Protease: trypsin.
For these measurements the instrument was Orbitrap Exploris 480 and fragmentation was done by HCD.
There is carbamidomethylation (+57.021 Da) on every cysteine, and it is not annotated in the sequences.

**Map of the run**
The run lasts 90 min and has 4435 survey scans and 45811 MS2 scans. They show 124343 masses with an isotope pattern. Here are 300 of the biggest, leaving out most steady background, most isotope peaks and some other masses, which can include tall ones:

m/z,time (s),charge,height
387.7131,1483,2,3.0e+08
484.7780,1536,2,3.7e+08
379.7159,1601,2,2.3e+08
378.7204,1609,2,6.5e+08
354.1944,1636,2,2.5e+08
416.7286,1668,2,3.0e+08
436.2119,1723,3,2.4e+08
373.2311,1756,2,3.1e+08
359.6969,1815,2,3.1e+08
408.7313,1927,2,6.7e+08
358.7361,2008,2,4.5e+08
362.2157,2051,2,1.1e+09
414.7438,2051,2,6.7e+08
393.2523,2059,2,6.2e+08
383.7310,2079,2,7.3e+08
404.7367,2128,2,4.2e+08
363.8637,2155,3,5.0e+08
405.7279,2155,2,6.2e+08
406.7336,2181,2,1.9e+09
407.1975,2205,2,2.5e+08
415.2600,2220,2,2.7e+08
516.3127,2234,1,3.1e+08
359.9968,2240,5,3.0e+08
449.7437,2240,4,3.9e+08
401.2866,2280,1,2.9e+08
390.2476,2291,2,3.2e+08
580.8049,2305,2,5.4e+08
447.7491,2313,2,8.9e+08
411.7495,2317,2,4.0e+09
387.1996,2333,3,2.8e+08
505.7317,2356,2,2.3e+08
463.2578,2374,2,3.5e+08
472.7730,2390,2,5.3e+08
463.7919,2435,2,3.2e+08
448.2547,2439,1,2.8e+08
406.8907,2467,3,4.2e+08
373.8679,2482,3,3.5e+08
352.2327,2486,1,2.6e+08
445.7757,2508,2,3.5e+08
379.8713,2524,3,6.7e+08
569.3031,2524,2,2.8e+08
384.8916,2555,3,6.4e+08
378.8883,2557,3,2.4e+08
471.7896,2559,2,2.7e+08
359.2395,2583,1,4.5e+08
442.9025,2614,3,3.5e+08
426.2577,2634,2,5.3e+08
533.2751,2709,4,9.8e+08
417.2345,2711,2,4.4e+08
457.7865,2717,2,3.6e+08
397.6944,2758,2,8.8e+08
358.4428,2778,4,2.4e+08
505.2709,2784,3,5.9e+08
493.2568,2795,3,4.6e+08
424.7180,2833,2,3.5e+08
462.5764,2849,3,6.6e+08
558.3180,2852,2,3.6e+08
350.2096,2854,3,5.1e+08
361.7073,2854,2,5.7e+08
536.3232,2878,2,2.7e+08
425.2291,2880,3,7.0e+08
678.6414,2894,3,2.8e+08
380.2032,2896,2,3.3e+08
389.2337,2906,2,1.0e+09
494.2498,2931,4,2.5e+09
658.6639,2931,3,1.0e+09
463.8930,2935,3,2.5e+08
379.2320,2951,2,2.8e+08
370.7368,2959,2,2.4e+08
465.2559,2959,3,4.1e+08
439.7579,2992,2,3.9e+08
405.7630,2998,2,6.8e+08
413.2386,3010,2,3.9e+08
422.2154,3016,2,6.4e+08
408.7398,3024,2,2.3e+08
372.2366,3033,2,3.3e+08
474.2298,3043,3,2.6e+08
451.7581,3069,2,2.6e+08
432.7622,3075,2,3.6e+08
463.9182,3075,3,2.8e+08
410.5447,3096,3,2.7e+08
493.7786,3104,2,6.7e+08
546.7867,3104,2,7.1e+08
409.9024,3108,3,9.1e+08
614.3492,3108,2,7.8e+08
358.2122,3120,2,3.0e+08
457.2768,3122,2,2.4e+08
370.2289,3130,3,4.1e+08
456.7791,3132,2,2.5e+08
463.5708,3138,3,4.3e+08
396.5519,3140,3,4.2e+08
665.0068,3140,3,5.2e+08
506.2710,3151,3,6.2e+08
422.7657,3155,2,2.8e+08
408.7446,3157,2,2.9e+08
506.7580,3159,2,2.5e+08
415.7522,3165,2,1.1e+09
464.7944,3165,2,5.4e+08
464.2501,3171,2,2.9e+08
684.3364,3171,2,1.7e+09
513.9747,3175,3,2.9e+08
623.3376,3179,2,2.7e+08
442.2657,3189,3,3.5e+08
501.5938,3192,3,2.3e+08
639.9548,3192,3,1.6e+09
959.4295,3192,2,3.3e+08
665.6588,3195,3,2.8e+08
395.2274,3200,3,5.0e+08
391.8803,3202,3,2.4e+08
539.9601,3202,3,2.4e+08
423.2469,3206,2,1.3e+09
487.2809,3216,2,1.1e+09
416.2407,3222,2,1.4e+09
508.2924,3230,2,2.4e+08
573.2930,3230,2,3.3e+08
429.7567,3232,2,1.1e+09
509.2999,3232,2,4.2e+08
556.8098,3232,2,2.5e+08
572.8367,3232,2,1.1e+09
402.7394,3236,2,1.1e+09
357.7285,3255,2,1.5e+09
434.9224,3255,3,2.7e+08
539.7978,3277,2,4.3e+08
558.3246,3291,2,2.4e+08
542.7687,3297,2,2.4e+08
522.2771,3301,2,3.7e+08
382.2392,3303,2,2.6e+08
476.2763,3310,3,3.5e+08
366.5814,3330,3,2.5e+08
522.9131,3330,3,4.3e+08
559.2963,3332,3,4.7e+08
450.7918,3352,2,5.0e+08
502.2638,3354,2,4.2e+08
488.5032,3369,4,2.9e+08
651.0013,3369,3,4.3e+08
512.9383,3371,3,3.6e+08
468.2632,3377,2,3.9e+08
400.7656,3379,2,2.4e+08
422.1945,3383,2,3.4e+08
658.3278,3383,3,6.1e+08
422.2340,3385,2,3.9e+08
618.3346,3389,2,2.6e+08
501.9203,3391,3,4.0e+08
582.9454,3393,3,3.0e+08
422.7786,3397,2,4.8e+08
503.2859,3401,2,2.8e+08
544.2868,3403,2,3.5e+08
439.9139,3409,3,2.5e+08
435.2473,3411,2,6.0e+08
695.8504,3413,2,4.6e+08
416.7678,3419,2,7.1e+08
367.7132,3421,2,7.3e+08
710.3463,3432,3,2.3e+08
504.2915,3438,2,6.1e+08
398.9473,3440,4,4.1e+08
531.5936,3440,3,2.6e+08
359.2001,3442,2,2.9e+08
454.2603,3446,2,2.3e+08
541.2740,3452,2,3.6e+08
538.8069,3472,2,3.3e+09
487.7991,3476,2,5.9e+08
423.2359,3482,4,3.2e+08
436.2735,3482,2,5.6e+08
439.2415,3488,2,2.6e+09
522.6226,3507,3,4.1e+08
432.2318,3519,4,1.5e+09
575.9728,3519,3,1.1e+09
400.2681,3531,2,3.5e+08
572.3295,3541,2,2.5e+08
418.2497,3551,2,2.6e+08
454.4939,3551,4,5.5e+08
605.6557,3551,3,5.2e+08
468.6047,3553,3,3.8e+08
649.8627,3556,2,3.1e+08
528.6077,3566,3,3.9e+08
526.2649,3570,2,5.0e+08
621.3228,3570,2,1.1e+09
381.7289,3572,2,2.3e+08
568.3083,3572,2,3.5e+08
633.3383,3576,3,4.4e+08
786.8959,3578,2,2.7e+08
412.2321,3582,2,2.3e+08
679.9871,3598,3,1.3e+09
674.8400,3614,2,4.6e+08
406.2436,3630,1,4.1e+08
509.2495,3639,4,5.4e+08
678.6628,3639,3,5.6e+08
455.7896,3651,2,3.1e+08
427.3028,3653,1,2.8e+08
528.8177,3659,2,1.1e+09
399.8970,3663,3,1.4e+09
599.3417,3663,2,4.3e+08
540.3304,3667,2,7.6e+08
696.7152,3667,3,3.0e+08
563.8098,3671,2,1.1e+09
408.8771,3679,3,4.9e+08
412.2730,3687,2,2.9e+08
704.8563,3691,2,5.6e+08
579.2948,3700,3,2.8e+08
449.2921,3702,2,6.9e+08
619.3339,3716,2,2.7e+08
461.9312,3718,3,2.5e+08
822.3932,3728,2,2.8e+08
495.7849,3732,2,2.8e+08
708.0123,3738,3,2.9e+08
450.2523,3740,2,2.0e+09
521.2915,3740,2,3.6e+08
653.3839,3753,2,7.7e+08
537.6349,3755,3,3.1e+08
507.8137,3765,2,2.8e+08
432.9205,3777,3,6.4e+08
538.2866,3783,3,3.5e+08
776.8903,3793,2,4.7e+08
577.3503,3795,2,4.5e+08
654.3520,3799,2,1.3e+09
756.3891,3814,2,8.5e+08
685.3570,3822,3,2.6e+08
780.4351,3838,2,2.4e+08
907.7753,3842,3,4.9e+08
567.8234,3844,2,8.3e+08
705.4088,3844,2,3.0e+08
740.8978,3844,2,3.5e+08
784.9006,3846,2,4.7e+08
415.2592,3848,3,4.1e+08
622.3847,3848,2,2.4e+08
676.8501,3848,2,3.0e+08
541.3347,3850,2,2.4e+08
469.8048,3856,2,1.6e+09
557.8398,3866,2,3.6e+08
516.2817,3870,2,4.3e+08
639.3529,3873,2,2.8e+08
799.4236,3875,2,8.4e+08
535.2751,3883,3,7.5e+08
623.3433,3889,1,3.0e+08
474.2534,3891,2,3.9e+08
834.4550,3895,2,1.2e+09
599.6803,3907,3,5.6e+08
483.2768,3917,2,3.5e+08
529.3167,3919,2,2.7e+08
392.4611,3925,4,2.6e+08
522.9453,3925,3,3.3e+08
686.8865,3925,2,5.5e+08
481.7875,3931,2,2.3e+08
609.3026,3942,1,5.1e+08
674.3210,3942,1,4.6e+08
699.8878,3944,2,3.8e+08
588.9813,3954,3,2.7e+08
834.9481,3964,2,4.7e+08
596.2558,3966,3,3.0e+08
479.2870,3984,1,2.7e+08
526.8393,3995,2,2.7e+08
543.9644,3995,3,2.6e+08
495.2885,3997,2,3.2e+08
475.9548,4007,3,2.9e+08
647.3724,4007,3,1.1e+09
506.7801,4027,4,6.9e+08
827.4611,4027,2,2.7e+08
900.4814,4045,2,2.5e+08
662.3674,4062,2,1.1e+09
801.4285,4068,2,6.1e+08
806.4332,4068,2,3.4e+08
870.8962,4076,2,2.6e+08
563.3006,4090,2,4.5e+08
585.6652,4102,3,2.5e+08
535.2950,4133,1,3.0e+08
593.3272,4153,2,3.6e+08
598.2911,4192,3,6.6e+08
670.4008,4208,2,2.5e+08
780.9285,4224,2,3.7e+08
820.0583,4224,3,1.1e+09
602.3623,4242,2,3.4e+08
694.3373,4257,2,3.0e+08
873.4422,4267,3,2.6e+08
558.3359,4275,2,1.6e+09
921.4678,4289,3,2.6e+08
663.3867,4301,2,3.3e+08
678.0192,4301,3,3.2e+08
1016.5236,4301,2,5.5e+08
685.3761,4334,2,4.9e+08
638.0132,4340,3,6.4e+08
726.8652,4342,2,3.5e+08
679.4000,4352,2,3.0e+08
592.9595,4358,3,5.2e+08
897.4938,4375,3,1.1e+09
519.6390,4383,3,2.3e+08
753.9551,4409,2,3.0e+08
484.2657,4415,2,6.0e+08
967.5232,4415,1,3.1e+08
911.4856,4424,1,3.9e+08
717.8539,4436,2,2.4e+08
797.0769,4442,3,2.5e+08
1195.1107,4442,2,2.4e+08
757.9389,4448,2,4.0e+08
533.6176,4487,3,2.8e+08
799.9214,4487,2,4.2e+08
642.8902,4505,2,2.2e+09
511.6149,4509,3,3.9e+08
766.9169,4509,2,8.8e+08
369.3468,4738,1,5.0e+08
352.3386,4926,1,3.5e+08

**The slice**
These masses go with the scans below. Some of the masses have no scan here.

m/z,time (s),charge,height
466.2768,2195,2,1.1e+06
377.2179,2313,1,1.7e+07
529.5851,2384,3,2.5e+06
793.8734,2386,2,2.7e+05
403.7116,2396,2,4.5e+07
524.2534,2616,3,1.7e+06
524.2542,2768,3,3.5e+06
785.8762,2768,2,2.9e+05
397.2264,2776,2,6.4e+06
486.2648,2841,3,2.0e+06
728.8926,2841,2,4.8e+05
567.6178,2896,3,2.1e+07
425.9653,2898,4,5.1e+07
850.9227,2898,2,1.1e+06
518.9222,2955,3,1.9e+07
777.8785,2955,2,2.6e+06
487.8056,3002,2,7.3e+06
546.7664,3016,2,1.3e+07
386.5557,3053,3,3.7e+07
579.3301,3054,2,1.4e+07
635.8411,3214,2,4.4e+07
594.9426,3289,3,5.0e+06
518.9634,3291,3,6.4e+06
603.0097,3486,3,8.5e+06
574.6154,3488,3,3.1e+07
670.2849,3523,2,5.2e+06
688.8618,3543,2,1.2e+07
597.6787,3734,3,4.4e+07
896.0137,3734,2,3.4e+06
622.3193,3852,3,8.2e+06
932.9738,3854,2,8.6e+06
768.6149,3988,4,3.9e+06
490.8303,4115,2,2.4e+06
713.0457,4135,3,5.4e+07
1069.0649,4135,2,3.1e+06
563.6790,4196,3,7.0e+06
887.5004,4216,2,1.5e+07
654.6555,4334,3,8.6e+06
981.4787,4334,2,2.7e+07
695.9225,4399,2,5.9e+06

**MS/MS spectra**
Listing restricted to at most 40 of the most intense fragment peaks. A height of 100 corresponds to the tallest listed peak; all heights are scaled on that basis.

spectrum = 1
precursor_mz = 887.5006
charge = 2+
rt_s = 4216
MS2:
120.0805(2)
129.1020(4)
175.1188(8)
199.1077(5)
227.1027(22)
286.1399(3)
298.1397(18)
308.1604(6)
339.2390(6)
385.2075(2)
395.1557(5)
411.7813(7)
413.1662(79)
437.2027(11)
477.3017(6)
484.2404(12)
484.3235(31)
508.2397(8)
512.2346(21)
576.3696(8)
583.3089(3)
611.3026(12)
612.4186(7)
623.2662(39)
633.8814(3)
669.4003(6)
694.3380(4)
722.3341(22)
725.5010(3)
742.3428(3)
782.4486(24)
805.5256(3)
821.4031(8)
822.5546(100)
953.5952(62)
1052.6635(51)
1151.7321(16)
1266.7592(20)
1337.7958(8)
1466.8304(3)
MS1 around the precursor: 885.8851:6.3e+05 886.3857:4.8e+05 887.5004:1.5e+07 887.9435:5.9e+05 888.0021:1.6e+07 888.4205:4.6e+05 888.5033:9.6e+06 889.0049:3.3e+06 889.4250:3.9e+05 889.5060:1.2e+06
Assignments:
ion	m/z
y1	175.1188
y4	484.3235
y5	612.4186
y6	725.5010
y7	822.5546
y8	953.5952
y8^2	477.3017
y9	1052.6635
y10	1151.7321
y10^2	576.3696
y11	1266.7592
y11^2	633.8814
y12	1337.7958
y12^2	669.4003
y13	1466.8304
y14^2	782.4486
b3	308.1604
b4	437.2027
b5	508.2397
b6	623.2662
b7	722.3341
b8	821.4031
y7-17	805.5256
a7	694.3380
internal PE-28	199.1077
internal PE	227.1027
internal ADV	286.1399
internal PEA	298.1397
internal PLK	339.2390
internal ADVV	385.2075
internal PEAD	413.1662
internal PEADV	512.2346
internal PEADVV	611.3026
ID: (pyro)-QVPEADVVMPLKPVIR [0.99]

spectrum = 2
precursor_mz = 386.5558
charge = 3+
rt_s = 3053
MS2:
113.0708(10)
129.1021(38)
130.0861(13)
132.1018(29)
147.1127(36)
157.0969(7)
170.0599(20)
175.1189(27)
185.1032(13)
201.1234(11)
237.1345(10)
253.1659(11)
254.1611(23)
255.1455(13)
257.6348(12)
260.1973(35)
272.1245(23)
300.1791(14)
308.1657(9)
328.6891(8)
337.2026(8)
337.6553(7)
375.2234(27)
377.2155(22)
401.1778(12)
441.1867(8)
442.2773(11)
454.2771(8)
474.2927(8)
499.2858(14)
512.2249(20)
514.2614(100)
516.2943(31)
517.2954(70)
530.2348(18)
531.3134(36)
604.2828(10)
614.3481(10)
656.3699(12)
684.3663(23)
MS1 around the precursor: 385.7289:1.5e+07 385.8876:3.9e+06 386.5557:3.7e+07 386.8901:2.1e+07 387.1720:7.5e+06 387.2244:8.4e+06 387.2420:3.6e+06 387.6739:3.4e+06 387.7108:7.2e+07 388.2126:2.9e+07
Assignments:
ion	m/z
y1	147.1127
y2	260.1973
y3	375.2234
y4	474.2927
y5	531.3134
b4	514.2614
b4^2	257.6348
b6	684.3663
y1-18	129.1021
y1-17	130.0861
b2-17	253.1659
a6	656.3699
internal GVD	272.1245
internal RED	401.1778
ID: IREDLGVDLK [0.99]

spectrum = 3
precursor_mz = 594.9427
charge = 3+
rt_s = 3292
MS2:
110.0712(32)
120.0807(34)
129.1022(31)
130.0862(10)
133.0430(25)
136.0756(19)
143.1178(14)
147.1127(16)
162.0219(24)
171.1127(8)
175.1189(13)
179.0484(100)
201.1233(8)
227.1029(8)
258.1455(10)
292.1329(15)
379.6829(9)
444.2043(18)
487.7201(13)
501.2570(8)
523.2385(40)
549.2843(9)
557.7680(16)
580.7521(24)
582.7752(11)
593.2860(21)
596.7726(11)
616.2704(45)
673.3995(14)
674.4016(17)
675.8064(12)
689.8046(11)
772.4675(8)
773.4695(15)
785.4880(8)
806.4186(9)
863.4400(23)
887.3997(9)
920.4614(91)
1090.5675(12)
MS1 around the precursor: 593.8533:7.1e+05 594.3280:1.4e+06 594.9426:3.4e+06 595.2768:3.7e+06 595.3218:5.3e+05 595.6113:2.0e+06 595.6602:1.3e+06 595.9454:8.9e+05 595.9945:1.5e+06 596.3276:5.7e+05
Assignments:
ion	m/z
y1	179.0484
y2	292.1329
b11^2	580.7521
b12^2	616.2704
b13^2	689.8046
H immonium	110.0712
F immonium	120.0807
C(cam) immonium	133.0430
ID: ADPEVHGTHSEAFIIC [0.90]

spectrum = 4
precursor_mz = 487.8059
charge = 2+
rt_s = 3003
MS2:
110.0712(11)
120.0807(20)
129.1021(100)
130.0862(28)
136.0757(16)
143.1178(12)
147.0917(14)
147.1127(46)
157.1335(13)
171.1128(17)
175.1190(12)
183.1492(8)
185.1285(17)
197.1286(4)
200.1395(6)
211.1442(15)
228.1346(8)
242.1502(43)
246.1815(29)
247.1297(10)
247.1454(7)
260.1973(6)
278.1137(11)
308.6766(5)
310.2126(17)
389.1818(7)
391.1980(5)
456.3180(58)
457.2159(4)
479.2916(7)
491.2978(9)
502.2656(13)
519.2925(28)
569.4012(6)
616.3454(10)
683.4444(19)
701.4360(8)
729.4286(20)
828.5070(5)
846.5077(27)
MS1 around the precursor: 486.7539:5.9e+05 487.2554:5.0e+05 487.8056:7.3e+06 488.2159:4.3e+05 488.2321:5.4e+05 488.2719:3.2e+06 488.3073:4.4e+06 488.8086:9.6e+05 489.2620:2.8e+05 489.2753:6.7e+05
Assignments:
ion	m/z
y1	147.1127
y2	246.1815
y4	456.3180
y5	569.4012
y6	683.4444
y7	846.5077
b4	519.2925
b5	616.3454
b5^2	308.6766
b6	729.4286
y1-18	129.1021
y1-17	130.0862
b3-17	389.1818
b4-17	502.2656
a4	491.2978
a6	701.4360
prec-17^2	479.2916
internal IP-28	183.1492
internal NI-28	200.1395
internal IP	211.1442
internal NI	228.1346
internal YN	278.1137
internal PIV	310.2126
internal YNI	391.1980
Y immonium	136.0757
ID: KYNIPIVK [0.99]

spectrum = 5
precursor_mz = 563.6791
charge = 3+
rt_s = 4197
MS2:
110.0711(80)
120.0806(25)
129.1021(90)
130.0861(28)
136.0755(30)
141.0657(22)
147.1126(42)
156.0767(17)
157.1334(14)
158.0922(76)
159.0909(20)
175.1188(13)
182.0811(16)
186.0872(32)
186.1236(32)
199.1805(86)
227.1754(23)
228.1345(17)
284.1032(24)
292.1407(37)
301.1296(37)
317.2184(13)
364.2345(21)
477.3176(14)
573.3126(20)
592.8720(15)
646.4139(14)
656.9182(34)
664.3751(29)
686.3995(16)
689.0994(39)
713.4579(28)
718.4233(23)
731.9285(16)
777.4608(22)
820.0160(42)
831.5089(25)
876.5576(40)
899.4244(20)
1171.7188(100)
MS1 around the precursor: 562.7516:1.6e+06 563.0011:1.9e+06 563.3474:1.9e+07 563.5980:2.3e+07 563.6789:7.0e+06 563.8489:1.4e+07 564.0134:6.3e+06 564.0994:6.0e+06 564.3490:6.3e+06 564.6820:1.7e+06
Assignments:
ion	m/z
y1	175.1188
y5	664.3751
y6	777.4608
y10	1171.7188
y13^2	731.9285
b2	227.1754
b7	686.3995
y1-17	158.0922
a2	199.1805
internal PGH	292.1407
internal PGHPAL	573.3126
H immonium	110.0711
Y immonium	136.0755
ID: LLPGHPALIINLVYR [0.90]

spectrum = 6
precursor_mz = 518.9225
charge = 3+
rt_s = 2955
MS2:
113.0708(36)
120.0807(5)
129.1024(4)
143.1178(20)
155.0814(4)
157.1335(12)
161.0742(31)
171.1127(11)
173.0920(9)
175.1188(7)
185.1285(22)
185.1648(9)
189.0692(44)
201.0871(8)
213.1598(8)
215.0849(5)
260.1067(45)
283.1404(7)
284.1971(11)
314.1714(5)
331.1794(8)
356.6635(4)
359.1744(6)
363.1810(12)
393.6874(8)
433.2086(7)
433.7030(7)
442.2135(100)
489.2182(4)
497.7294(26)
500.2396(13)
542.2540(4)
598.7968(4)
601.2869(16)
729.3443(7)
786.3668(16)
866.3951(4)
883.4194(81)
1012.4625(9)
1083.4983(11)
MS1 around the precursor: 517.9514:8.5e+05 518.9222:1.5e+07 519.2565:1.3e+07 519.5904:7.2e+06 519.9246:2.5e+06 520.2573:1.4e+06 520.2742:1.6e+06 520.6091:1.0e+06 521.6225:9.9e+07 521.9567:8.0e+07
Assignments:
ion	m/z
y1	175.1188
y3	363.1810
y4	500.2396
y5	601.2869
y6	729.3443
y7	786.3668
y7^2	393.6874
y8	883.4194
y8^2	442.2135
y9	1012.4625
y10	1083.4983
y10^2	542.2540
y11^2	598.7968
b2	189.0692
b3	260.1067
b4	359.1744
y6-17^2	356.6635
y8-17	866.3951
y8-18^2	433.2086
y8-17^2	433.7030
y9-18^2	497.7294
a2	161.0742
a4	331.1794
internal AV-28	143.1178
internal PG	155.0814
internal LA-28	157.1335
internal AV	171.1127
internal AE-28	173.0920
internal LA	185.1285
internal VL-28	185.1648
internal AE	201.0871
internal VL	213.1598
internal PGQ	283.1404
internal AVL	284.1971
internal LAE	314.1714
ID: GMAVLAEPGQTHGMR [0.99]

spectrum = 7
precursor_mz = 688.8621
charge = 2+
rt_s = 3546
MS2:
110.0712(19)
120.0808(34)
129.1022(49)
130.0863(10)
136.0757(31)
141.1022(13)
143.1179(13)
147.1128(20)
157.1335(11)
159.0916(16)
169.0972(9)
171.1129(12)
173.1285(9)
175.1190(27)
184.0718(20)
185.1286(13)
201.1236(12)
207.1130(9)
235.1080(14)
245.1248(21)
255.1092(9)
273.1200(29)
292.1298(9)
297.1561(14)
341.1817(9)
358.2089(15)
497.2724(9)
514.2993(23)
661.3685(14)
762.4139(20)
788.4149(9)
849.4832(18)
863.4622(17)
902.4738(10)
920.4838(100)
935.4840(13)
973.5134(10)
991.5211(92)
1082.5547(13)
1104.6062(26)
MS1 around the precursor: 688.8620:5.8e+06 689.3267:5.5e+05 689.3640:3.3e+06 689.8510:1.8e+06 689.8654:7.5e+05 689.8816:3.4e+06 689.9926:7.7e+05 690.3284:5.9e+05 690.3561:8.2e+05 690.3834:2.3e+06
Assignments:
ion	m/z
y1	175.1190
y4	514.2993
y5	661.3685
y6	762.4139
y7	863.4622
y8	920.4838
y9	991.5211
y10	1104.6062
b4	273.1200
y4-17	497.2724
y8-18	902.4738
y9-18	973.5134
b3-18	184.0718
b4-18	255.1092
a4	245.1248
internal AL-28	157.1335
internal AL	185.1286
F immonium	120.0808
ID: GSGALAGTTFPLER [0.99]

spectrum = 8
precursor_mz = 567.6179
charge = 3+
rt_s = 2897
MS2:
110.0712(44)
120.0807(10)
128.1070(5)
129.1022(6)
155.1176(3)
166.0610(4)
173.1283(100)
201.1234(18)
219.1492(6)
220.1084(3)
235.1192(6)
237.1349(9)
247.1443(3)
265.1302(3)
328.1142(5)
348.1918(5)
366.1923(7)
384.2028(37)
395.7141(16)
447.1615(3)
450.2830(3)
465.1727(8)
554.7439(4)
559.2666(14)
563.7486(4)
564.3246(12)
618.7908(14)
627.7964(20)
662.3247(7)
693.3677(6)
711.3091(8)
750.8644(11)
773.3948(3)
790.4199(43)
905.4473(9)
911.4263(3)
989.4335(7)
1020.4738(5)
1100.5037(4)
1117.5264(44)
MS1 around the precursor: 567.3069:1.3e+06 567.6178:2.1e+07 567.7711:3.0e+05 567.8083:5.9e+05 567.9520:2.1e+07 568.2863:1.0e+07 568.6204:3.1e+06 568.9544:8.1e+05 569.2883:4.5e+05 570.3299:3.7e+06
Assignments:
ion	m/z
y3	450.2830
y4	564.3246
y5	693.3677
y6	790.4199
y6^2	395.7141
y7	905.4473
y8	1020.4738
y9	1117.5264
y9^2	559.2666
y10^2	627.7964
y12^2	750.8644
b2	201.1234
b3	348.1918
b8	911.4263
y1-18	129.1022
y6-17	773.3948
y9-17	1100.5037
y10-18^2	618.7908
a2	173.1283
internal VF-28	219.1492
internal HP	235.1192
internal VH	237.1349
internal VF	247.1443
internal PDD	328.1142
internal FVH	384.2028
internal HPDD	465.1727
H immonium	110.0712
F immonium	120.0807
ID: TVFVHPDDPENFRK [0.99]

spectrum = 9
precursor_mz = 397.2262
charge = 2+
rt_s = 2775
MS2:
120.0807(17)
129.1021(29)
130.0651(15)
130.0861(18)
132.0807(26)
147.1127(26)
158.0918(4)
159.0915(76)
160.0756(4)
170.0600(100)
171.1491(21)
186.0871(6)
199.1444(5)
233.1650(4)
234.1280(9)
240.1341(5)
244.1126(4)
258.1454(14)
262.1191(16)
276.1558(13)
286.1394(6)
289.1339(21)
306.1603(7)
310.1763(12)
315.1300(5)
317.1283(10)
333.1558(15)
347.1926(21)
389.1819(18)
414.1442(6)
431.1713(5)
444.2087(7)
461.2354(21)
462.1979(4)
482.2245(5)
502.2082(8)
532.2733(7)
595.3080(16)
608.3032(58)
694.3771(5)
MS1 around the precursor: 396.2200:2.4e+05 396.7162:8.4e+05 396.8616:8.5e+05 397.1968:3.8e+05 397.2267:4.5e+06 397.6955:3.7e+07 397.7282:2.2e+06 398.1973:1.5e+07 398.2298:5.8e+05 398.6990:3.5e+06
Assignments:
ion	m/z
y1	147.1127
y2	310.1763
y4	482.2245
y5	595.3080
y6	694.3771
b2	199.1444
y1-18	129.1021
y1-17	130.0861
a2	171.1491
ID: VVLGDYK [0.99]

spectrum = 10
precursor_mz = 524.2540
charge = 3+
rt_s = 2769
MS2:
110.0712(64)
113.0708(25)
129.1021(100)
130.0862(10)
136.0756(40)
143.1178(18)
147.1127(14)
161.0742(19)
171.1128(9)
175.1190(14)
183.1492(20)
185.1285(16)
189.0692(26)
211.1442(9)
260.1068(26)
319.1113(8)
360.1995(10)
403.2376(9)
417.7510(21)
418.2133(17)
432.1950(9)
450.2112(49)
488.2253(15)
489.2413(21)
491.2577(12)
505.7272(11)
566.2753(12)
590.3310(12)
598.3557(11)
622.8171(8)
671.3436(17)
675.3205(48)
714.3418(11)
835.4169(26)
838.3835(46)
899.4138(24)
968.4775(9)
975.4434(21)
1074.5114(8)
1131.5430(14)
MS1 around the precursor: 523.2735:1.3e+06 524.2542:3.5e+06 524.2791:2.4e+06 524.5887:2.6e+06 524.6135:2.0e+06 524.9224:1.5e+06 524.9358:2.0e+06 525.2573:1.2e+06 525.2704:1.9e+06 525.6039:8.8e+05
Relative to scan 6, this peptide measures about 15.99 Da heavier. Recurring here: that scan's b2, b3 and y1. Shifted by that mass, divided by the ion's charge: that scan's y8 to 899.4138, y8^2 to 450.2112.
Assignments:
ion	m/z
y1	175.1190
y8	899.4138
y8^2	450.2112
b2	189.0692
b3	260.1068
y8-64	835.4169
y8-64^2	418.2133
y9-18^2	505.7272
a2	161.0742
H immonium	110.0712
ID: GMAVLAEPGQTHGM(ox)R [0.90]

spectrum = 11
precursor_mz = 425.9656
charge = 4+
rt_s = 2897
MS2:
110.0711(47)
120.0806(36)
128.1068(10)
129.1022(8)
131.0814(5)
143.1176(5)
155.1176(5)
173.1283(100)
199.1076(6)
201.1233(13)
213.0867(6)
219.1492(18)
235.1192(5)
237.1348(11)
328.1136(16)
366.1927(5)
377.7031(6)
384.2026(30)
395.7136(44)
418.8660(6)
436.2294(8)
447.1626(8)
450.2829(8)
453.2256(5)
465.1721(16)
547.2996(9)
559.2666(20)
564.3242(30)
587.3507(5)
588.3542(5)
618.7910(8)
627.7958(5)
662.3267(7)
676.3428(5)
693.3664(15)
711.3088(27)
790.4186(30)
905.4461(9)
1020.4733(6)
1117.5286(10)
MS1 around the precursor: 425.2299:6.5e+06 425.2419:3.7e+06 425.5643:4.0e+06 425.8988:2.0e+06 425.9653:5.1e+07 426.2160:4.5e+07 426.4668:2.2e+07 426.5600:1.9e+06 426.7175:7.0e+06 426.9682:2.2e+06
Same neutral mass as scan 8, in a different charge state and at about the same time. The peaks in common include scan 8's y5, y6, y6^2, y7, y8, y9, y9^2 and y10^2.
Assignments:
ion	m/z
y3	450.2829
y4	564.3242
y5	693.3664
y6	790.4186
y6^2	395.7136
y7	905.4461
y7^2	453.2256
y8	1020.4733
y9	1117.5286
y9^2	559.2666
y10^2	627.7958
y10^3	418.8660
b2	201.1233
y1-18	129.1022
y4-17	547.2996
y5-17	676.3428
y10-18^2	618.7910
a2	173.1283
internal PD	213.0867
internal HP	235.1192
internal VH	237.1348
internal PDD	328.1136
internal FVH	384.2026
internal HPDD	465.1721
H immonium	110.0711
F immonium	120.0806
ID: TVFVHPDDPENFRK [0.99]

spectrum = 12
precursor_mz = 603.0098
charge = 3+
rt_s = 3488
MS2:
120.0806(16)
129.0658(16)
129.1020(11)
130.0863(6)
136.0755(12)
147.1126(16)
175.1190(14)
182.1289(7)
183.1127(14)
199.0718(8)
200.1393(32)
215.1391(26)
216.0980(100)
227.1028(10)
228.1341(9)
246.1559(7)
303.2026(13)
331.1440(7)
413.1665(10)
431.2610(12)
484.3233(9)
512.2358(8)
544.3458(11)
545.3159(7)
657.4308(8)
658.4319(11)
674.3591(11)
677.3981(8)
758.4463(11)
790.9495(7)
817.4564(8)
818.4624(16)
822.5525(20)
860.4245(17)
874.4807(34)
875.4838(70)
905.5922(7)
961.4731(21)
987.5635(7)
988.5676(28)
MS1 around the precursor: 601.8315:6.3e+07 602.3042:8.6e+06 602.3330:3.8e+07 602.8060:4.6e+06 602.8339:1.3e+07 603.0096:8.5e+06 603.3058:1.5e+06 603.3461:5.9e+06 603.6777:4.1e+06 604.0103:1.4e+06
Compared with scan 1, the neutral mass is about 33.02 Da heavier. The peaks in common include that scan's y1, y4 and y7.
Assignments:
ion	m/z
y1	175.1190
y4	484.3233
y7	822.5525
y12^2	677.3981
b2	228.1341
y8-64	905.5922
a2	200.1393
ID: QVPEADVVM(ox)PLKPVIR [0.90]
Probable co-eluting peptide: TNIGCIIQGVK (2+, m/z 601.83): y1 147.1126, b2 216.0980, y3 303.2026, y4 431.2610, y5 544.3458, y6 657.4308, y7 817.4564, y8 874.4807, y9 987.5635

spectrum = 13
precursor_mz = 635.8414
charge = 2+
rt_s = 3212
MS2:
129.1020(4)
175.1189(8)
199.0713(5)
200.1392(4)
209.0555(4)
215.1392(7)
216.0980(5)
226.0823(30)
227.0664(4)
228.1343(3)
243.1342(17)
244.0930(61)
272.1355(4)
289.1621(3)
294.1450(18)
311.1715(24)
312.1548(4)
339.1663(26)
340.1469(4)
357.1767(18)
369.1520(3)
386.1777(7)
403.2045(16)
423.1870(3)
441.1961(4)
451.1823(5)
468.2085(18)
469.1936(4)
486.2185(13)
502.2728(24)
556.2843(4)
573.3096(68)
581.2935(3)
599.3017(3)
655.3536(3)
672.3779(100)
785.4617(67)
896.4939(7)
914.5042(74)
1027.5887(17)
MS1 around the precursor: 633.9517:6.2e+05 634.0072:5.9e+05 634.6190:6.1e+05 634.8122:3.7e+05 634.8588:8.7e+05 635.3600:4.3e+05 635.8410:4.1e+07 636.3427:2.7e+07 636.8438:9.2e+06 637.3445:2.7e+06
Assignments:
ion	m/z
y1	175.1189
y2	289.1621
y3	403.2045
y4	502.2728
y5	573.3096
y6	672.3779
y7	785.4617
y8	914.5042
y9	1027.5887
b2	244.0930
b3	357.1767
b4	486.2185
b5	599.3017
y2-17	272.1355
y3-17	386.1777
y5-17	556.2843
y6-17	655.3536
y8-18	896.4939
b2-18	226.0823
b2-17	227.0664
b3-18	339.1663
b3-17	340.1469
b4-18	468.2085
b4-17	469.1936
b5-18	581.2935
a2	216.0980
internal NI-28	200.1392
internal IE-28	215.1392
internal NI	228.1343
internal IE	243.1342
ID: ENIEIVAVNNR [0.99]

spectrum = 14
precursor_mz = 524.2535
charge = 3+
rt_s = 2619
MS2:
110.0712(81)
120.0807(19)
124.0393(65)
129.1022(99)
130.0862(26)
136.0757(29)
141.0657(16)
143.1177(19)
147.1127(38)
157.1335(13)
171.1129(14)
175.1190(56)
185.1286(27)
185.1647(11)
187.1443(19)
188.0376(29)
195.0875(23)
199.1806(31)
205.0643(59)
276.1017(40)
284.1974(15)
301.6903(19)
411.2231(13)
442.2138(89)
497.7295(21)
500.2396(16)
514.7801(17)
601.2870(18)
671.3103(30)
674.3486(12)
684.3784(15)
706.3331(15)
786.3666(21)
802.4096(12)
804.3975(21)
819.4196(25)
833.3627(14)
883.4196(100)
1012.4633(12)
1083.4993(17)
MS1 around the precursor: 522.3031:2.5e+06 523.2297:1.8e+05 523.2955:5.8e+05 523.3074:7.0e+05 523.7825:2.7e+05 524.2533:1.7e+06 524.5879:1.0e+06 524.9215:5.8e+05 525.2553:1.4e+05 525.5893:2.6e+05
Relative to scan 6, the neutral mass is about 15.99 Da heavier. Recurring here: that scan's y1, y4, y5, y7, y8, y8^2, y9 and y10. Shifted by that mass: that scan's b2 to 205.0643, b3 to 276.1017.
Assignments:
ion	m/z
y1	175.1190
y4	500.2396
y5	601.2870
y7	786.3666
y8	883.4196
y8^2	442.2138
y9	1012.4633
y10	1083.4993
b2	205.0643
b3	276.1017
y9-18^2	497.7295
b2-64	141.0657
internal AV-28	143.1177
internal LA-28	157.1335
internal AV	171.1129
internal LA	185.1286
internal HG	195.0875
internal AVL	284.1974
internal LAEP	411.2231
H immonium	110.0712
ID: GM(ox)AVLAEPGQTHGMR [0.99]

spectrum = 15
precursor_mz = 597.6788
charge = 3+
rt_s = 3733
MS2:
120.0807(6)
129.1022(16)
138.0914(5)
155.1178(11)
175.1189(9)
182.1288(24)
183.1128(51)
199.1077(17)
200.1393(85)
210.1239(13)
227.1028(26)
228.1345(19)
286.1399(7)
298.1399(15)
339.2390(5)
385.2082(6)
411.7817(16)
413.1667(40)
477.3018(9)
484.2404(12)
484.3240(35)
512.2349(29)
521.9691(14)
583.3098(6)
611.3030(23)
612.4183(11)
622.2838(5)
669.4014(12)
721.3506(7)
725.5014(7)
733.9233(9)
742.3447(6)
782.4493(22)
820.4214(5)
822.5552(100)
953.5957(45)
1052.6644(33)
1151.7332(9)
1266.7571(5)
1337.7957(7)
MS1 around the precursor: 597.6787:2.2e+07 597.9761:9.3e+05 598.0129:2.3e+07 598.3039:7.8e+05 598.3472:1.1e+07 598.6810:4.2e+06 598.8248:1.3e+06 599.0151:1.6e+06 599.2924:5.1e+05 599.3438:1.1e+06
Compared with scan 12, this peptide measures about 15.99 Da lighter. Recurring here: that scan's b2, y1, y4 and y7. Moved by the same mass, divided by the ion's charge: that scan's y12^2 to 669.4014.
Assignments:
ion	m/z
y1	175.1189
y4	484.3240
y5	612.4183
y6	725.5014
y7	822.5552
y7^2	411.7817
y8	953.5957
y8^2	477.3018
y9	1052.6644
y10	1151.7332
y11	1266.7571
y12	1337.7957
y12^2	669.4014
y13^2	733.9233
y14^2	782.4493
y14^3	521.9691
b2	228.1345
b2-18	210.1239
b6-18	622.2838
b7-18	721.3506
b8-18	820.4214
a2	200.1393
internal PE-28	199.1077
internal PE	227.1028
internal ADV	286.1399
internal PEA	298.1399
internal PLK	339.2390
internal ADVV	385.2082
internal PEAD	413.1667
internal PEADV	512.2349
internal PEADVV	611.3030
ID: QVPEADVVMPLKPVIR [0.99]

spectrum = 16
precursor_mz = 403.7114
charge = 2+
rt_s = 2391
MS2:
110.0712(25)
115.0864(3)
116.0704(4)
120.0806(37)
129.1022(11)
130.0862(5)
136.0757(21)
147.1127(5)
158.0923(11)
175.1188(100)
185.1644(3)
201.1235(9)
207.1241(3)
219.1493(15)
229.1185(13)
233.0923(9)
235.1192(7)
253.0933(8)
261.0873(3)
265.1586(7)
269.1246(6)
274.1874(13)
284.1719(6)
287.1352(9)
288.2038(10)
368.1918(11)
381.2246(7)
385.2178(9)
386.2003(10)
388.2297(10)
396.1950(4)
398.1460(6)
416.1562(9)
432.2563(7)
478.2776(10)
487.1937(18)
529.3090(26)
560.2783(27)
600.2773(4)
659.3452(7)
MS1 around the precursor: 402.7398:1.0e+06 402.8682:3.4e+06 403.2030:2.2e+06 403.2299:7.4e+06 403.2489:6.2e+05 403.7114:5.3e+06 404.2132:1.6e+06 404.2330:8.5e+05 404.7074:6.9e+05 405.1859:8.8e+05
Assignments:
ion	m/z
y1	175.1188
y2	288.2038
y4	432.2563
y5	529.3090
y5^2	265.1586
y1-17	158.0923
b2-17	261.0873
internal NPG	269.1246
Y immonium	136.0757
ID: YNPGSLR [0.25] or AGGFVAER [0.25] or something else [0.50]
More than one peptide fits the precursor and some of the fragments.

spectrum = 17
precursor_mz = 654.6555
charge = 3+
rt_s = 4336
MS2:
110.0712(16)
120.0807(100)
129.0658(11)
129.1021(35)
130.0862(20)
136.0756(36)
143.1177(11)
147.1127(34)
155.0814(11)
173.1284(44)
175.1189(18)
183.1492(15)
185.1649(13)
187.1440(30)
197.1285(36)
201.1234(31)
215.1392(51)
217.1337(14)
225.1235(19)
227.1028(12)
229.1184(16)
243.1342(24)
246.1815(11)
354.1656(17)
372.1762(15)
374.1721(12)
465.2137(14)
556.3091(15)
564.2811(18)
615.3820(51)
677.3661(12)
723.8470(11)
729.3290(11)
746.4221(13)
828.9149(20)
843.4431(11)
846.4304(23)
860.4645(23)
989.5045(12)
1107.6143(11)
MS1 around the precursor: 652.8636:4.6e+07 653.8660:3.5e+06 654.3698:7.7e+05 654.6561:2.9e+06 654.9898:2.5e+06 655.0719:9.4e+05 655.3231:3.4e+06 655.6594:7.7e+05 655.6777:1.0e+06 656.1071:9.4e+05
Assignments:
ion	m/z
y1	147.1127
y2	246.1815
y6	615.3820
y7	746.4221
y8	860.4645
y9	989.5045
b2	243.1342
b3	372.1762
b6	729.3290
y1-18	129.1021
y1-17	130.0862
y8-17	843.4431
b2-18	225.1235
b3-18	354.1656
a2	215.1392
internal GA	129.0658
internal PFE	374.1721
F immonium	120.0807
ID: EIELEDPFENMGAQLVK [0.99]

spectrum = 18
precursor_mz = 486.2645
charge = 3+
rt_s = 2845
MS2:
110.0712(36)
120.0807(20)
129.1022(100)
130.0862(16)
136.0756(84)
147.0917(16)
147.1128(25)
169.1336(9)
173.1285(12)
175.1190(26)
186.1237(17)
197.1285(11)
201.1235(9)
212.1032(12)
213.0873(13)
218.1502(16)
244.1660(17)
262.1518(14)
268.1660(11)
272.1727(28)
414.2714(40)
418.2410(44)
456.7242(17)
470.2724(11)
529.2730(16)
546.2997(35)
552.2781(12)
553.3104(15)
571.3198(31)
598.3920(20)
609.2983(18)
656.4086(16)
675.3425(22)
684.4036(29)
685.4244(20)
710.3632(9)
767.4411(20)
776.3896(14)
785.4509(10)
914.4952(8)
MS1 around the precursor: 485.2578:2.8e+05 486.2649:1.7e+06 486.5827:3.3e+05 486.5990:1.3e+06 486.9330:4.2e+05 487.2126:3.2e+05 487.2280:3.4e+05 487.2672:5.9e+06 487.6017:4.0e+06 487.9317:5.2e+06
Assignments:
ion	m/z
y1	147.1128
y2	218.1502
y4	414.2714
y6	598.3920
y7	685.4244
b2	186.1237
b6	609.2983
y1-18	129.1022
y1-17	130.0862
y2-17	201.1235
internal APV	268.1660
Y immonium	136.0756
ID: GKPDPNYSLAPVAK [0.99]

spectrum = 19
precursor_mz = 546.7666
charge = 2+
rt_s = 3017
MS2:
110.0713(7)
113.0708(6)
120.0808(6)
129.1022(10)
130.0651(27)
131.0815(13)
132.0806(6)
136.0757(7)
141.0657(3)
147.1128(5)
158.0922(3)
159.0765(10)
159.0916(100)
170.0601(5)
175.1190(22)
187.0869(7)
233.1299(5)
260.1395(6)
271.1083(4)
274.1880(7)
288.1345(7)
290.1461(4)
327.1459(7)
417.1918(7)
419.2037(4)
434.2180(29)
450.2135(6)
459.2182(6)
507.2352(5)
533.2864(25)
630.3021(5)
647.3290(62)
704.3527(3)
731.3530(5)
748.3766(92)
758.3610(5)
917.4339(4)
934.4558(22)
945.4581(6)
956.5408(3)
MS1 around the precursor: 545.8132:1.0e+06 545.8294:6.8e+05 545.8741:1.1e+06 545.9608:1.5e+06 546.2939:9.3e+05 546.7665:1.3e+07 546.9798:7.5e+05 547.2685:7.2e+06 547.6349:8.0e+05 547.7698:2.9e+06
Assignments:
ion	m/z
y1	175.1190
y2	274.1880
y3	434.2180
y4	533.2864
y5	647.3290
y6	748.3766
y7	934.4558
b2	159.0765
y1-17	158.0922
y3-17	417.1918
y5-17	630.3021
y6-17	731.3530
y7-17	917.4339
y7-17^2	459.2182
b2-18	141.0657
b3-18	327.1459
a2	131.0815
internal TW-28	260.1395
internal TW	288.1345
W immonium	159.0916
ID: GTWTNVCVR [0.99]

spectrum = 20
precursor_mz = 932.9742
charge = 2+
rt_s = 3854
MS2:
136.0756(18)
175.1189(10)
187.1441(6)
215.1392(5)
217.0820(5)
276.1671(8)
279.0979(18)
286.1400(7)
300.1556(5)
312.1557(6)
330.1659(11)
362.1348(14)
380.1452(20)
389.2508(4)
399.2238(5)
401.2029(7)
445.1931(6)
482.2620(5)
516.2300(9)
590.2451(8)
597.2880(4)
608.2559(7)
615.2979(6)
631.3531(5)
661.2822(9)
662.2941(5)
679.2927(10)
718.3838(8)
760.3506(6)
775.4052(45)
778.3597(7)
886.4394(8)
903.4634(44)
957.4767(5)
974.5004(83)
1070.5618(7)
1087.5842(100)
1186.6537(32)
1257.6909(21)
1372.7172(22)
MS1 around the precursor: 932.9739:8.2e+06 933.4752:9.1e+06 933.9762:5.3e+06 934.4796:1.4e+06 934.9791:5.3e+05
Assignments:
ion	m/z
y1	175.1189
y2	276.1671
y3	389.2508
y5	631.3531
y6	718.3838
y7	775.4052
y8	903.4634
y9	974.5004
y10	1087.5842
y11	1186.6537
y12	1257.6909
y13	1372.7172
b2	279.0979
b3	380.1452
b5	608.2559
b6	679.2927
b7	778.3597
y8-17	886.4394
y9-17	957.4767
y10-17	1070.5618
b3-18	362.1348
b5-18	590.2451
b6-18	661.2822
b7-18	760.3506
internal TL-28	187.1441
internal TL	215.1392
internal DT	217.0820
internal DAV	286.1400
internal LDA	300.1556
internal DTL-18	312.1557
internal DTL	330.1659
internal LDAV	399.2238
internal TLDA	401.2029
internal DTLD	445.1931
Y immonium	136.0756
ID: YDTLDAVLAQGSNQITR [0.99]

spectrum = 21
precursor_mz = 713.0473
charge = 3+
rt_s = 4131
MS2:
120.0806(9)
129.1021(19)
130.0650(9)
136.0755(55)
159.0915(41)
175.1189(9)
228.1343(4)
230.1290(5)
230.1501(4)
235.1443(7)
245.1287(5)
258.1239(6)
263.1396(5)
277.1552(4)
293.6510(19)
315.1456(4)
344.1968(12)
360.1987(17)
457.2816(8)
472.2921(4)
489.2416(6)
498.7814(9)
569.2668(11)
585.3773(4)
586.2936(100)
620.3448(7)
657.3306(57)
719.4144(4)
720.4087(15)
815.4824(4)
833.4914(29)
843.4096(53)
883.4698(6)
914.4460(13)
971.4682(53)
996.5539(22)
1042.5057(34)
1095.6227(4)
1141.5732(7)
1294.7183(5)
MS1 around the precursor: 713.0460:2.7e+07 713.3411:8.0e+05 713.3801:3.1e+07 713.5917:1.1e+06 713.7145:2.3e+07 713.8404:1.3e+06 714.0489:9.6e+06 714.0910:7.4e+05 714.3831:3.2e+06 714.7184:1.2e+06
Assignments:
ion	m/z
y1	175.1189
y3	360.1987
y4	489.2416
y5	586.2936
y5^2	293.6510
y6	657.3306
y7	843.4096
y8	914.4460
y9	971.4682
y10	1042.5057
y11	1141.5732
b6	720.4087
b7	833.4914
b8	996.5539
b8^2	498.7814
b9	1095.6227
b12	1294.7183
y5-17	569.2668
b7-18	815.4824
internal VAG	228.1343
internal AW-28	230.1290
internal TK	230.1501
internal YV-28	235.1443
internal PF	245.1287
internal AW	258.1239
internal YV	263.1396
internal IY	277.1552
internal GAW	315.1456
internal PFV	344.1968
internal PFVI	457.2816
internal KPFV	472.2921
internal PFVIY	620.3448
internal PFVIYV	719.4144
F immonium	120.0806
Y immonium	136.0755
W immonium	159.0915
ID: FTKPFVIYVAGAWAPEGQR [0.99]

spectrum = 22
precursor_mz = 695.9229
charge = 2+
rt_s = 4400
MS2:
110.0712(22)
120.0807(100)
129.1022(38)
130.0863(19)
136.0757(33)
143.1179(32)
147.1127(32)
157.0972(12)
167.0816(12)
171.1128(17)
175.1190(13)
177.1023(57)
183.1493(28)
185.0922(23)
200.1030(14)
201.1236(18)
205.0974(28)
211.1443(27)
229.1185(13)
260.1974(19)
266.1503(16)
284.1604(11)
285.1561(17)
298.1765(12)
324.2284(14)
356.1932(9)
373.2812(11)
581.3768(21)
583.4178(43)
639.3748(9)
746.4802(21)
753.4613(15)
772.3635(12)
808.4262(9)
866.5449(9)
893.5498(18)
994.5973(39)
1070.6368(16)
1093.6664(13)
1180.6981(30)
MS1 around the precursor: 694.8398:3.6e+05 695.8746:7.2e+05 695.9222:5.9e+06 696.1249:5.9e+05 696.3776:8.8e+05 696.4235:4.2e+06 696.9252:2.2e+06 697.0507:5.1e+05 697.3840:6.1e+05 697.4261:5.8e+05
Assignments:
ion	m/z
y1	147.1127
y2	260.1974
y3	373.2812
y5	583.4178
y6	746.4802
y7	893.5498
y8	994.5973
y9	1093.6664
y10	1180.6981
y11^2	639.3748
b2	211.1443
b3	298.1765
b7	808.4262
y1-18	129.1022
y1-17	130.0863
a2	183.1493
internal PS-28	157.0972
internal PS-18	167.0816
internal PS	185.0922
internal VT	201.1236
internal PSV-18	266.1503
internal PSV	284.1604
internal PII	324.2284
F immonium	120.0807
Y immonium	136.0757
ID: LPSVTFYPIILK [0.99]

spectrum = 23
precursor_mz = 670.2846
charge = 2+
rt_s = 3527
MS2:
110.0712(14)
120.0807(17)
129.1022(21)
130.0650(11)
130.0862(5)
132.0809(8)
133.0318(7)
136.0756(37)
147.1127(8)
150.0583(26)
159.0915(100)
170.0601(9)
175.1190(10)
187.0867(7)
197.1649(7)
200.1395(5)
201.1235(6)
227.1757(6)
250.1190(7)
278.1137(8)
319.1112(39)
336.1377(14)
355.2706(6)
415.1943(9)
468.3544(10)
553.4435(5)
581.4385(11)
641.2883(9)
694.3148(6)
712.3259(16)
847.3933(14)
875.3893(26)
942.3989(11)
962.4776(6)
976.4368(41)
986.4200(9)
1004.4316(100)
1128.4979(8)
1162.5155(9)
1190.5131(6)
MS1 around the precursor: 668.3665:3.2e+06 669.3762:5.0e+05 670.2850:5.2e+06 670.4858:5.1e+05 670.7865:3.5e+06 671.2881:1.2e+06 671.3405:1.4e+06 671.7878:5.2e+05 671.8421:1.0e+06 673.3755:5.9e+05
Assignments:
ion	m/z
y1	150.0583
y2	336.1377
b3	415.1943
b5	641.2883
b6	712.3259
b7	875.3893
b8	1004.4316
b9	1190.5131
b6-18	694.3148
b8-18	986.4200
a7	847.3933
a8	976.4368
a9	1162.5155
Y immonium	136.0756
W immonium	159.0915
ID: EERPEAYEWM [0.99]

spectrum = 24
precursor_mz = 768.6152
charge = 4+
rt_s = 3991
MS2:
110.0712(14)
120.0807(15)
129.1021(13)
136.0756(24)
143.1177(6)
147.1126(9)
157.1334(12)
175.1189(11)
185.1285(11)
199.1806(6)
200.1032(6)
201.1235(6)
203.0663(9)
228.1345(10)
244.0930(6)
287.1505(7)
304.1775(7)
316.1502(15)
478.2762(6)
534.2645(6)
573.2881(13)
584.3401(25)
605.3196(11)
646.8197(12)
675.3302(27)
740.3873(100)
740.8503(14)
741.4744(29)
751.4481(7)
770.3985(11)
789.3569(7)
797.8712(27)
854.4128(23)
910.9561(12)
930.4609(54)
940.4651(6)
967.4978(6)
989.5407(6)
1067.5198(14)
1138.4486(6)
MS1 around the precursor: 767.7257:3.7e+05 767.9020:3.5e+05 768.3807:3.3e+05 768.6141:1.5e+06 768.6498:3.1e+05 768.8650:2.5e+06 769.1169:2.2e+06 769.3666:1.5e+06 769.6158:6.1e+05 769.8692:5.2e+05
Assignments:
ion	m/z
y1	175.1189
y4	478.2762
y8	930.4609
y9	1067.5198
y9^2	534.2645
y11^2	646.8197
y12^2	675.3302
y13^2	740.8503
y14^2	797.8712
y15^2	854.4128
y16^2	910.9561
y17^2	967.4978
b2	203.0663
b3	316.1502
b10	1138.4486
y2-18	304.1775
y14-17^2	789.3569
internal LN	228.1345
internal NE	244.0930
H immonium	110.0712
F immonium	120.0807
Y immonium	136.0756
ID: SDLYNEGTEELLLNMGPQHPSMHGVFR [0.99]

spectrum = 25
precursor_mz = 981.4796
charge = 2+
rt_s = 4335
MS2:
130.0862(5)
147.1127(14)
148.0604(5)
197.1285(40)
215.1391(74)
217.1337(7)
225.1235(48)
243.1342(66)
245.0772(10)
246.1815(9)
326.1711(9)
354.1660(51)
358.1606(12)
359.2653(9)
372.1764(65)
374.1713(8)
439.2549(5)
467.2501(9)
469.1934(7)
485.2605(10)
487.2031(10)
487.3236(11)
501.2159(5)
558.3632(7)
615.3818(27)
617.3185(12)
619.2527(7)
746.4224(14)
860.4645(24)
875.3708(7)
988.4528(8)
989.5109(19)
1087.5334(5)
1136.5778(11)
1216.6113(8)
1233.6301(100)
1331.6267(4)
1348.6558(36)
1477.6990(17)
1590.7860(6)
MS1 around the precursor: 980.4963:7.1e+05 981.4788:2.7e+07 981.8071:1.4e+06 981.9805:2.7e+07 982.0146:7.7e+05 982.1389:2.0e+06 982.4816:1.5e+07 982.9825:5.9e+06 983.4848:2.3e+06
Same neutral mass as scan 17, in a different charge state and at about the same time. The peaks in common include scan 17's b2, b3, y1, y2, y6, y7, y8 and y9.
Assignments:
ion	m/z
y1	147.1127
y2	246.1815
y3	359.2653
y4	487.3236
y5	558.3632
y6	615.3818
y7	746.4224
y8	860.4645
y9	989.5109
y10	1136.5778
y11	1233.6301
y11^2	617.3185
y12	1348.6558
y13	1477.6990
y14	1590.7860
b2	243.1342
b3	372.1764
b4	485.2605
y1-17	130.0862
y11-17	1216.6113
y12-17	1331.6267
b2-18	225.1235
b3-18	354.1660
b4-18	467.2501
a2	215.1391
internal ED	245.0772
internal LED	358.1606
internal PFE	374.1713
internal ELED	487.2031
internal PFENM	619.2527
ID: EIELEDPFENMGAQLVK [0.99]

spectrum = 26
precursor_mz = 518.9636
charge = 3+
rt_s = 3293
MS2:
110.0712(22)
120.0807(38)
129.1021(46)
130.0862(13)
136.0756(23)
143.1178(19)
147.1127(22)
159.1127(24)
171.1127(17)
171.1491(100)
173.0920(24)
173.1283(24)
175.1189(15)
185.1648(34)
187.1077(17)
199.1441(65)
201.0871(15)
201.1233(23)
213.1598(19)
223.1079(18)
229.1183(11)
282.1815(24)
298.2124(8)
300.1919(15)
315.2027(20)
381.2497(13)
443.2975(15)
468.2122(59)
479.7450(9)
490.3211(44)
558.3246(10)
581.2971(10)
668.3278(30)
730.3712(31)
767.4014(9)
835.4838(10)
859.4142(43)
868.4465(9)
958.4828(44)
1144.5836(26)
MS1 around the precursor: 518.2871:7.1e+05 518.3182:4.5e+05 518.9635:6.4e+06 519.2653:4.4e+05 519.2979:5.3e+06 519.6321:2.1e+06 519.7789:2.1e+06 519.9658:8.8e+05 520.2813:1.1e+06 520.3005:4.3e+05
Assignments:
ion	m/z
y1	147.1127
y3	315.2027
y4	443.2975
y5	558.3246
y7	730.3712
y8	859.4142
y9	958.4828
y9^2	479.7450
y11	1144.5836
b2	199.1441
b3	298.2124
y1-18	129.1021
y1-17	130.0862
y2-17	201.1233
a2	171.1491
internal SV-28	159.1127
internal VL-28	185.1648
internal SV	187.1077
internal VL	213.1598
internal VE	229.1183
internal VLS-18	282.1815
internal VLS	300.1919
ID: VVVLSVVEGDDKPAK [0.99]

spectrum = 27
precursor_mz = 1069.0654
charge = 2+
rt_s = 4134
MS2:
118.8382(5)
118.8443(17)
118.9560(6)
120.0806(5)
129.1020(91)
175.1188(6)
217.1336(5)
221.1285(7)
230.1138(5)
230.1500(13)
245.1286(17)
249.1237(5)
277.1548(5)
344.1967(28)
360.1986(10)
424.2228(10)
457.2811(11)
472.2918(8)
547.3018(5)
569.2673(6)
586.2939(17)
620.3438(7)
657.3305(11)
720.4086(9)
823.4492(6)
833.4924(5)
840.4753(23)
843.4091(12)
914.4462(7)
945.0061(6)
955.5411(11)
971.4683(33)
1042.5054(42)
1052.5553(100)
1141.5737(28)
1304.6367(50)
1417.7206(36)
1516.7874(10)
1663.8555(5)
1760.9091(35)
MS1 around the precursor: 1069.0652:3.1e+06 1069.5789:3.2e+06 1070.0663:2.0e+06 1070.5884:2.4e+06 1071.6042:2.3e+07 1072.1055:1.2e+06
Same neutral mass as scan 21, at another charge and at about the same time. Recurring here: scan 21's y3, y5, y6, y7, y8, y9, y10 and y11.
Assignments:
ion	m/z
y1	175.1188
y3	360.1986
y5	586.2939
y6	657.3305
y7	843.4091
y8	914.4462
y9	971.4683
y10	1042.5054
y11	1141.5737
y12	1304.6367
y13	1417.7206
y14	1516.7874
y15	1663.8555
y16	1760.9091
y17^2	945.0061
b2	249.1237
b6	720.4086
b7	833.4924
y5-17	569.2673
a2	221.1285
internal PF-28	217.1336
internal TK	230.1500
internal PF	245.1286
internal IY	277.1548
internal PFV	344.1967
internal PFVI	457.2811
internal KPFV	472.2918
internal PFVIY	620.3438
F immonium	120.0806
ID: FTKPFVIYVAGAWAPEGQR [0.99]

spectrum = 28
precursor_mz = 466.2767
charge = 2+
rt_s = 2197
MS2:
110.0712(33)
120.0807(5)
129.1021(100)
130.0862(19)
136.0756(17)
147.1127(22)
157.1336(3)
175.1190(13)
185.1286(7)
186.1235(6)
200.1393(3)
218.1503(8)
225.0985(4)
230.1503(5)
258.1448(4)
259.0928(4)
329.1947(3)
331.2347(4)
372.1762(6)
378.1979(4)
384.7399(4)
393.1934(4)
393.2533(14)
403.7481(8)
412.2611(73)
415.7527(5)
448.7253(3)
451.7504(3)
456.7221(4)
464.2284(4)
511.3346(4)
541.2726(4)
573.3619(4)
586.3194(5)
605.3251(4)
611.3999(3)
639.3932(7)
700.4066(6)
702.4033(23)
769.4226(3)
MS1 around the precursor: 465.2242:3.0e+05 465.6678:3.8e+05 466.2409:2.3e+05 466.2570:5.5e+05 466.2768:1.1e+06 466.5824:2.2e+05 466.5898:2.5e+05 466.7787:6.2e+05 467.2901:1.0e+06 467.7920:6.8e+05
Assignments:
ion	m/z
y1	147.1127
y2	218.1503
y3	331.2347
y5	573.3619
y6	702.4033
y7^2	415.7527
b2	230.1503
y1-18	129.1021
y1-17	130.0862
y2-18	200.1393
ID: TKEELLAK [0.99]

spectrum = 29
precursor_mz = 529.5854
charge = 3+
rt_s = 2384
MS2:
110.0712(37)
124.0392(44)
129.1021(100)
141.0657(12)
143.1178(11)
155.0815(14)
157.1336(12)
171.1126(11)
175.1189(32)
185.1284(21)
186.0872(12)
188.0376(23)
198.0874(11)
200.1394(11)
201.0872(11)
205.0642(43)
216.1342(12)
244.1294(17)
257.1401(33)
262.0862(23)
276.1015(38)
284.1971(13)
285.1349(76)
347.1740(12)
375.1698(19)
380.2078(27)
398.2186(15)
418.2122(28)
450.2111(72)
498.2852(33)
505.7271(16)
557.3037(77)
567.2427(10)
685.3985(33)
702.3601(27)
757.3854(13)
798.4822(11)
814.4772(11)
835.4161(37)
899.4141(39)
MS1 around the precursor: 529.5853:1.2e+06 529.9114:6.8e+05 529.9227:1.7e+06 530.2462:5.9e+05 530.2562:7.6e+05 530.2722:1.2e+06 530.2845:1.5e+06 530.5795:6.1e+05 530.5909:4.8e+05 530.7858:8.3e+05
Compared with scan 10, the neutral mass is about 15.99 Da heavier. Shared peaks include scan 10's y1, y8 and y8^2. Moved by the same mass: that scan's b2 to 205.0642, b3 to 276.1015.
Assignments:
ion	m/z
y1	175.1189
y8	899.4141
y8^2	450.2111
b2	205.0642
b3	276.1015
b4	375.1698
y8-64	835.4161
y8-64^2	418.2122
y9-18^2	505.7271
b2-64	141.0657
a4	347.1740
internal AVL	284.1971
H immonium	110.0712
ID: GM(ox)AVLAEPGQTHGM(ox)R [0.90]

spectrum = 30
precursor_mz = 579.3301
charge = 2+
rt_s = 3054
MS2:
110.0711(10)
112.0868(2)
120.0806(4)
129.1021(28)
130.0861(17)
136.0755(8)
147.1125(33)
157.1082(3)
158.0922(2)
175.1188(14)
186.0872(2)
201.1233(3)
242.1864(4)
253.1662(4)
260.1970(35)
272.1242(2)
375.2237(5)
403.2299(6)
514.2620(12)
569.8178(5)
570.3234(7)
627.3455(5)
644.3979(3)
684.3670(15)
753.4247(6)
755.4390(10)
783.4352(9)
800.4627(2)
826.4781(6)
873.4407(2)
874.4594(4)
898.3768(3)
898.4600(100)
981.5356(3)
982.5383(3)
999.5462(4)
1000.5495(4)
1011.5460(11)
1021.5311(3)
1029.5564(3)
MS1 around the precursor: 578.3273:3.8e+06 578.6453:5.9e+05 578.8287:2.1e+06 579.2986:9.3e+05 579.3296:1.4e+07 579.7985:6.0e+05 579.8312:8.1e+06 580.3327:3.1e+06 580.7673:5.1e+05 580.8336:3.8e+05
Same neutral mass as scan 2, at another charge and at about the same time. Recurring here: that scan's b4, b6, y1, y2 and y3.
Assignments:
ion	m/z
y1	147.1125
y2	260.1970
y3	375.2237
y6	644.3979
b4	514.2620
b5	627.3455
b6	684.3670
b7	783.4352
b8	898.4600
b9	1011.5460
y1-18	129.1021
y1-17	130.0861
y2-18	242.1864
b2-17	253.1662
a7	755.4390
prec-18^2	570.3234
internal GVD	272.1242
R-17 immonium	112.0868
ID: IREDLGVDLK [0.99]

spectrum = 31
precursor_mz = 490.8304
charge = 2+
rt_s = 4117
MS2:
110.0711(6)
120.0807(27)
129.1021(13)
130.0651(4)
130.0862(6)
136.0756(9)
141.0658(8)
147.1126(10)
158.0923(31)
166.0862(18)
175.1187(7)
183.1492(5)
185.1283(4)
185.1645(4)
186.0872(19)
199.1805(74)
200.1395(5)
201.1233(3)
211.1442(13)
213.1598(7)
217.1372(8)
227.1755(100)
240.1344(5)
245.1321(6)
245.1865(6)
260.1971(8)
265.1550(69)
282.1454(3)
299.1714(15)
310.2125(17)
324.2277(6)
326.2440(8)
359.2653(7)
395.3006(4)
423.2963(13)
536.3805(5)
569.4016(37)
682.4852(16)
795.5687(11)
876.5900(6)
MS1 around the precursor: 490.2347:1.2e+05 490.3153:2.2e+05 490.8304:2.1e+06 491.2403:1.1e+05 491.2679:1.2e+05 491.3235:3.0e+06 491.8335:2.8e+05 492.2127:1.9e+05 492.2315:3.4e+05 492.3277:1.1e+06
Assignments:
ion	m/z
y1	147.1126
y2	260.1971
y3	359.2653
y5	569.4016
y6	682.4852
y7	795.5687
b2	186.0872
b3	299.1714
y1-18	129.1021
y1-17	130.0862
b3-17	282.1454
a2	158.0923
internal PLV	310.2125
internal LLP	324.2277
internal LVL	326.2440
internal LPLV	423.2963
ID: NALLPLVLK [0.99]

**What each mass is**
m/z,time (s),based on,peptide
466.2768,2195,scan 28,TKEELLAK
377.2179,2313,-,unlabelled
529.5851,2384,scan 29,GM(ox)AVLAEPGQTHGM(ox)R
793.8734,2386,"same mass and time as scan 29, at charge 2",GM(ox)AVLAEPGQTHGM(ox)R
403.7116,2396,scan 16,YNPGSLR (only a guess)
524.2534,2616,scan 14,GM(ox)AVLAEPGQTHGMR
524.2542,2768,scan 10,GMAVLAEPGQTHGM(ox)R
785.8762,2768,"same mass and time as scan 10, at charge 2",GMAVLAEPGQTHGM(ox)R
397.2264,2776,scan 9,VVLGDYK
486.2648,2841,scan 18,GKPDPNYSLAPVAK
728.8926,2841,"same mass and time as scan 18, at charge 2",GKPDPNYSLAPVAK
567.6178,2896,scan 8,TVFVHPDDPENFRK
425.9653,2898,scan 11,TVFVHPDDPENFRK
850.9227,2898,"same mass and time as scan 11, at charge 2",TVFVHPDDPENFRK
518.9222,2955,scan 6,GMAVLAEPGQTHGMR
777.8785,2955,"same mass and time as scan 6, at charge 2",GMAVLAEPGQTHGMR
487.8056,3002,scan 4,KYNIPIVK
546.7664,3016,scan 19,GTWTNVCVR
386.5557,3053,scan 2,IREDLGVDLK
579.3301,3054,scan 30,IREDLGVDLK
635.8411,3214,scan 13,ENIEIVAVNNR
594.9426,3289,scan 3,ADPEVHGTHSEAFIIC
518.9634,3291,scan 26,VVVLSVVEGDDKPAK
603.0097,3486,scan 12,QVPEADVVM(ox)PLKPVIR
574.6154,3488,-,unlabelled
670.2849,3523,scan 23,EERPEAYEWM
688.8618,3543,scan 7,GSGALAGTTFPLER
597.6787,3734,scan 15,QVPEADVVMPLKPVIR
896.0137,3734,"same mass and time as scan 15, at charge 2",QVPEADVVMPLKPVIR
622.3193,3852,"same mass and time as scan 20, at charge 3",YDTLDAVLAQGSNQITR
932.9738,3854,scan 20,YDTLDAVLAQGSNQITR
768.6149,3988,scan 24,SDLYNEGTEELLLNMGPQHPSMHGVFR
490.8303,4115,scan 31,NALLPLVLK
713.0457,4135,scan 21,FTKPFVIYVAGAWAPEGQR
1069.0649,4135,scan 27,FTKPFVIYVAGAWAPEGQR
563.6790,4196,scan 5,LLPGHPALIINLVYR
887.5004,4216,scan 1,(pyro)-QVPEADVVMPLKPVIR
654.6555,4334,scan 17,EIELEDPFENMGAQLVK
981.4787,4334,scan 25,EIELEDPFENMGAQLVK
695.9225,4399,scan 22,LPSVTFYPIILK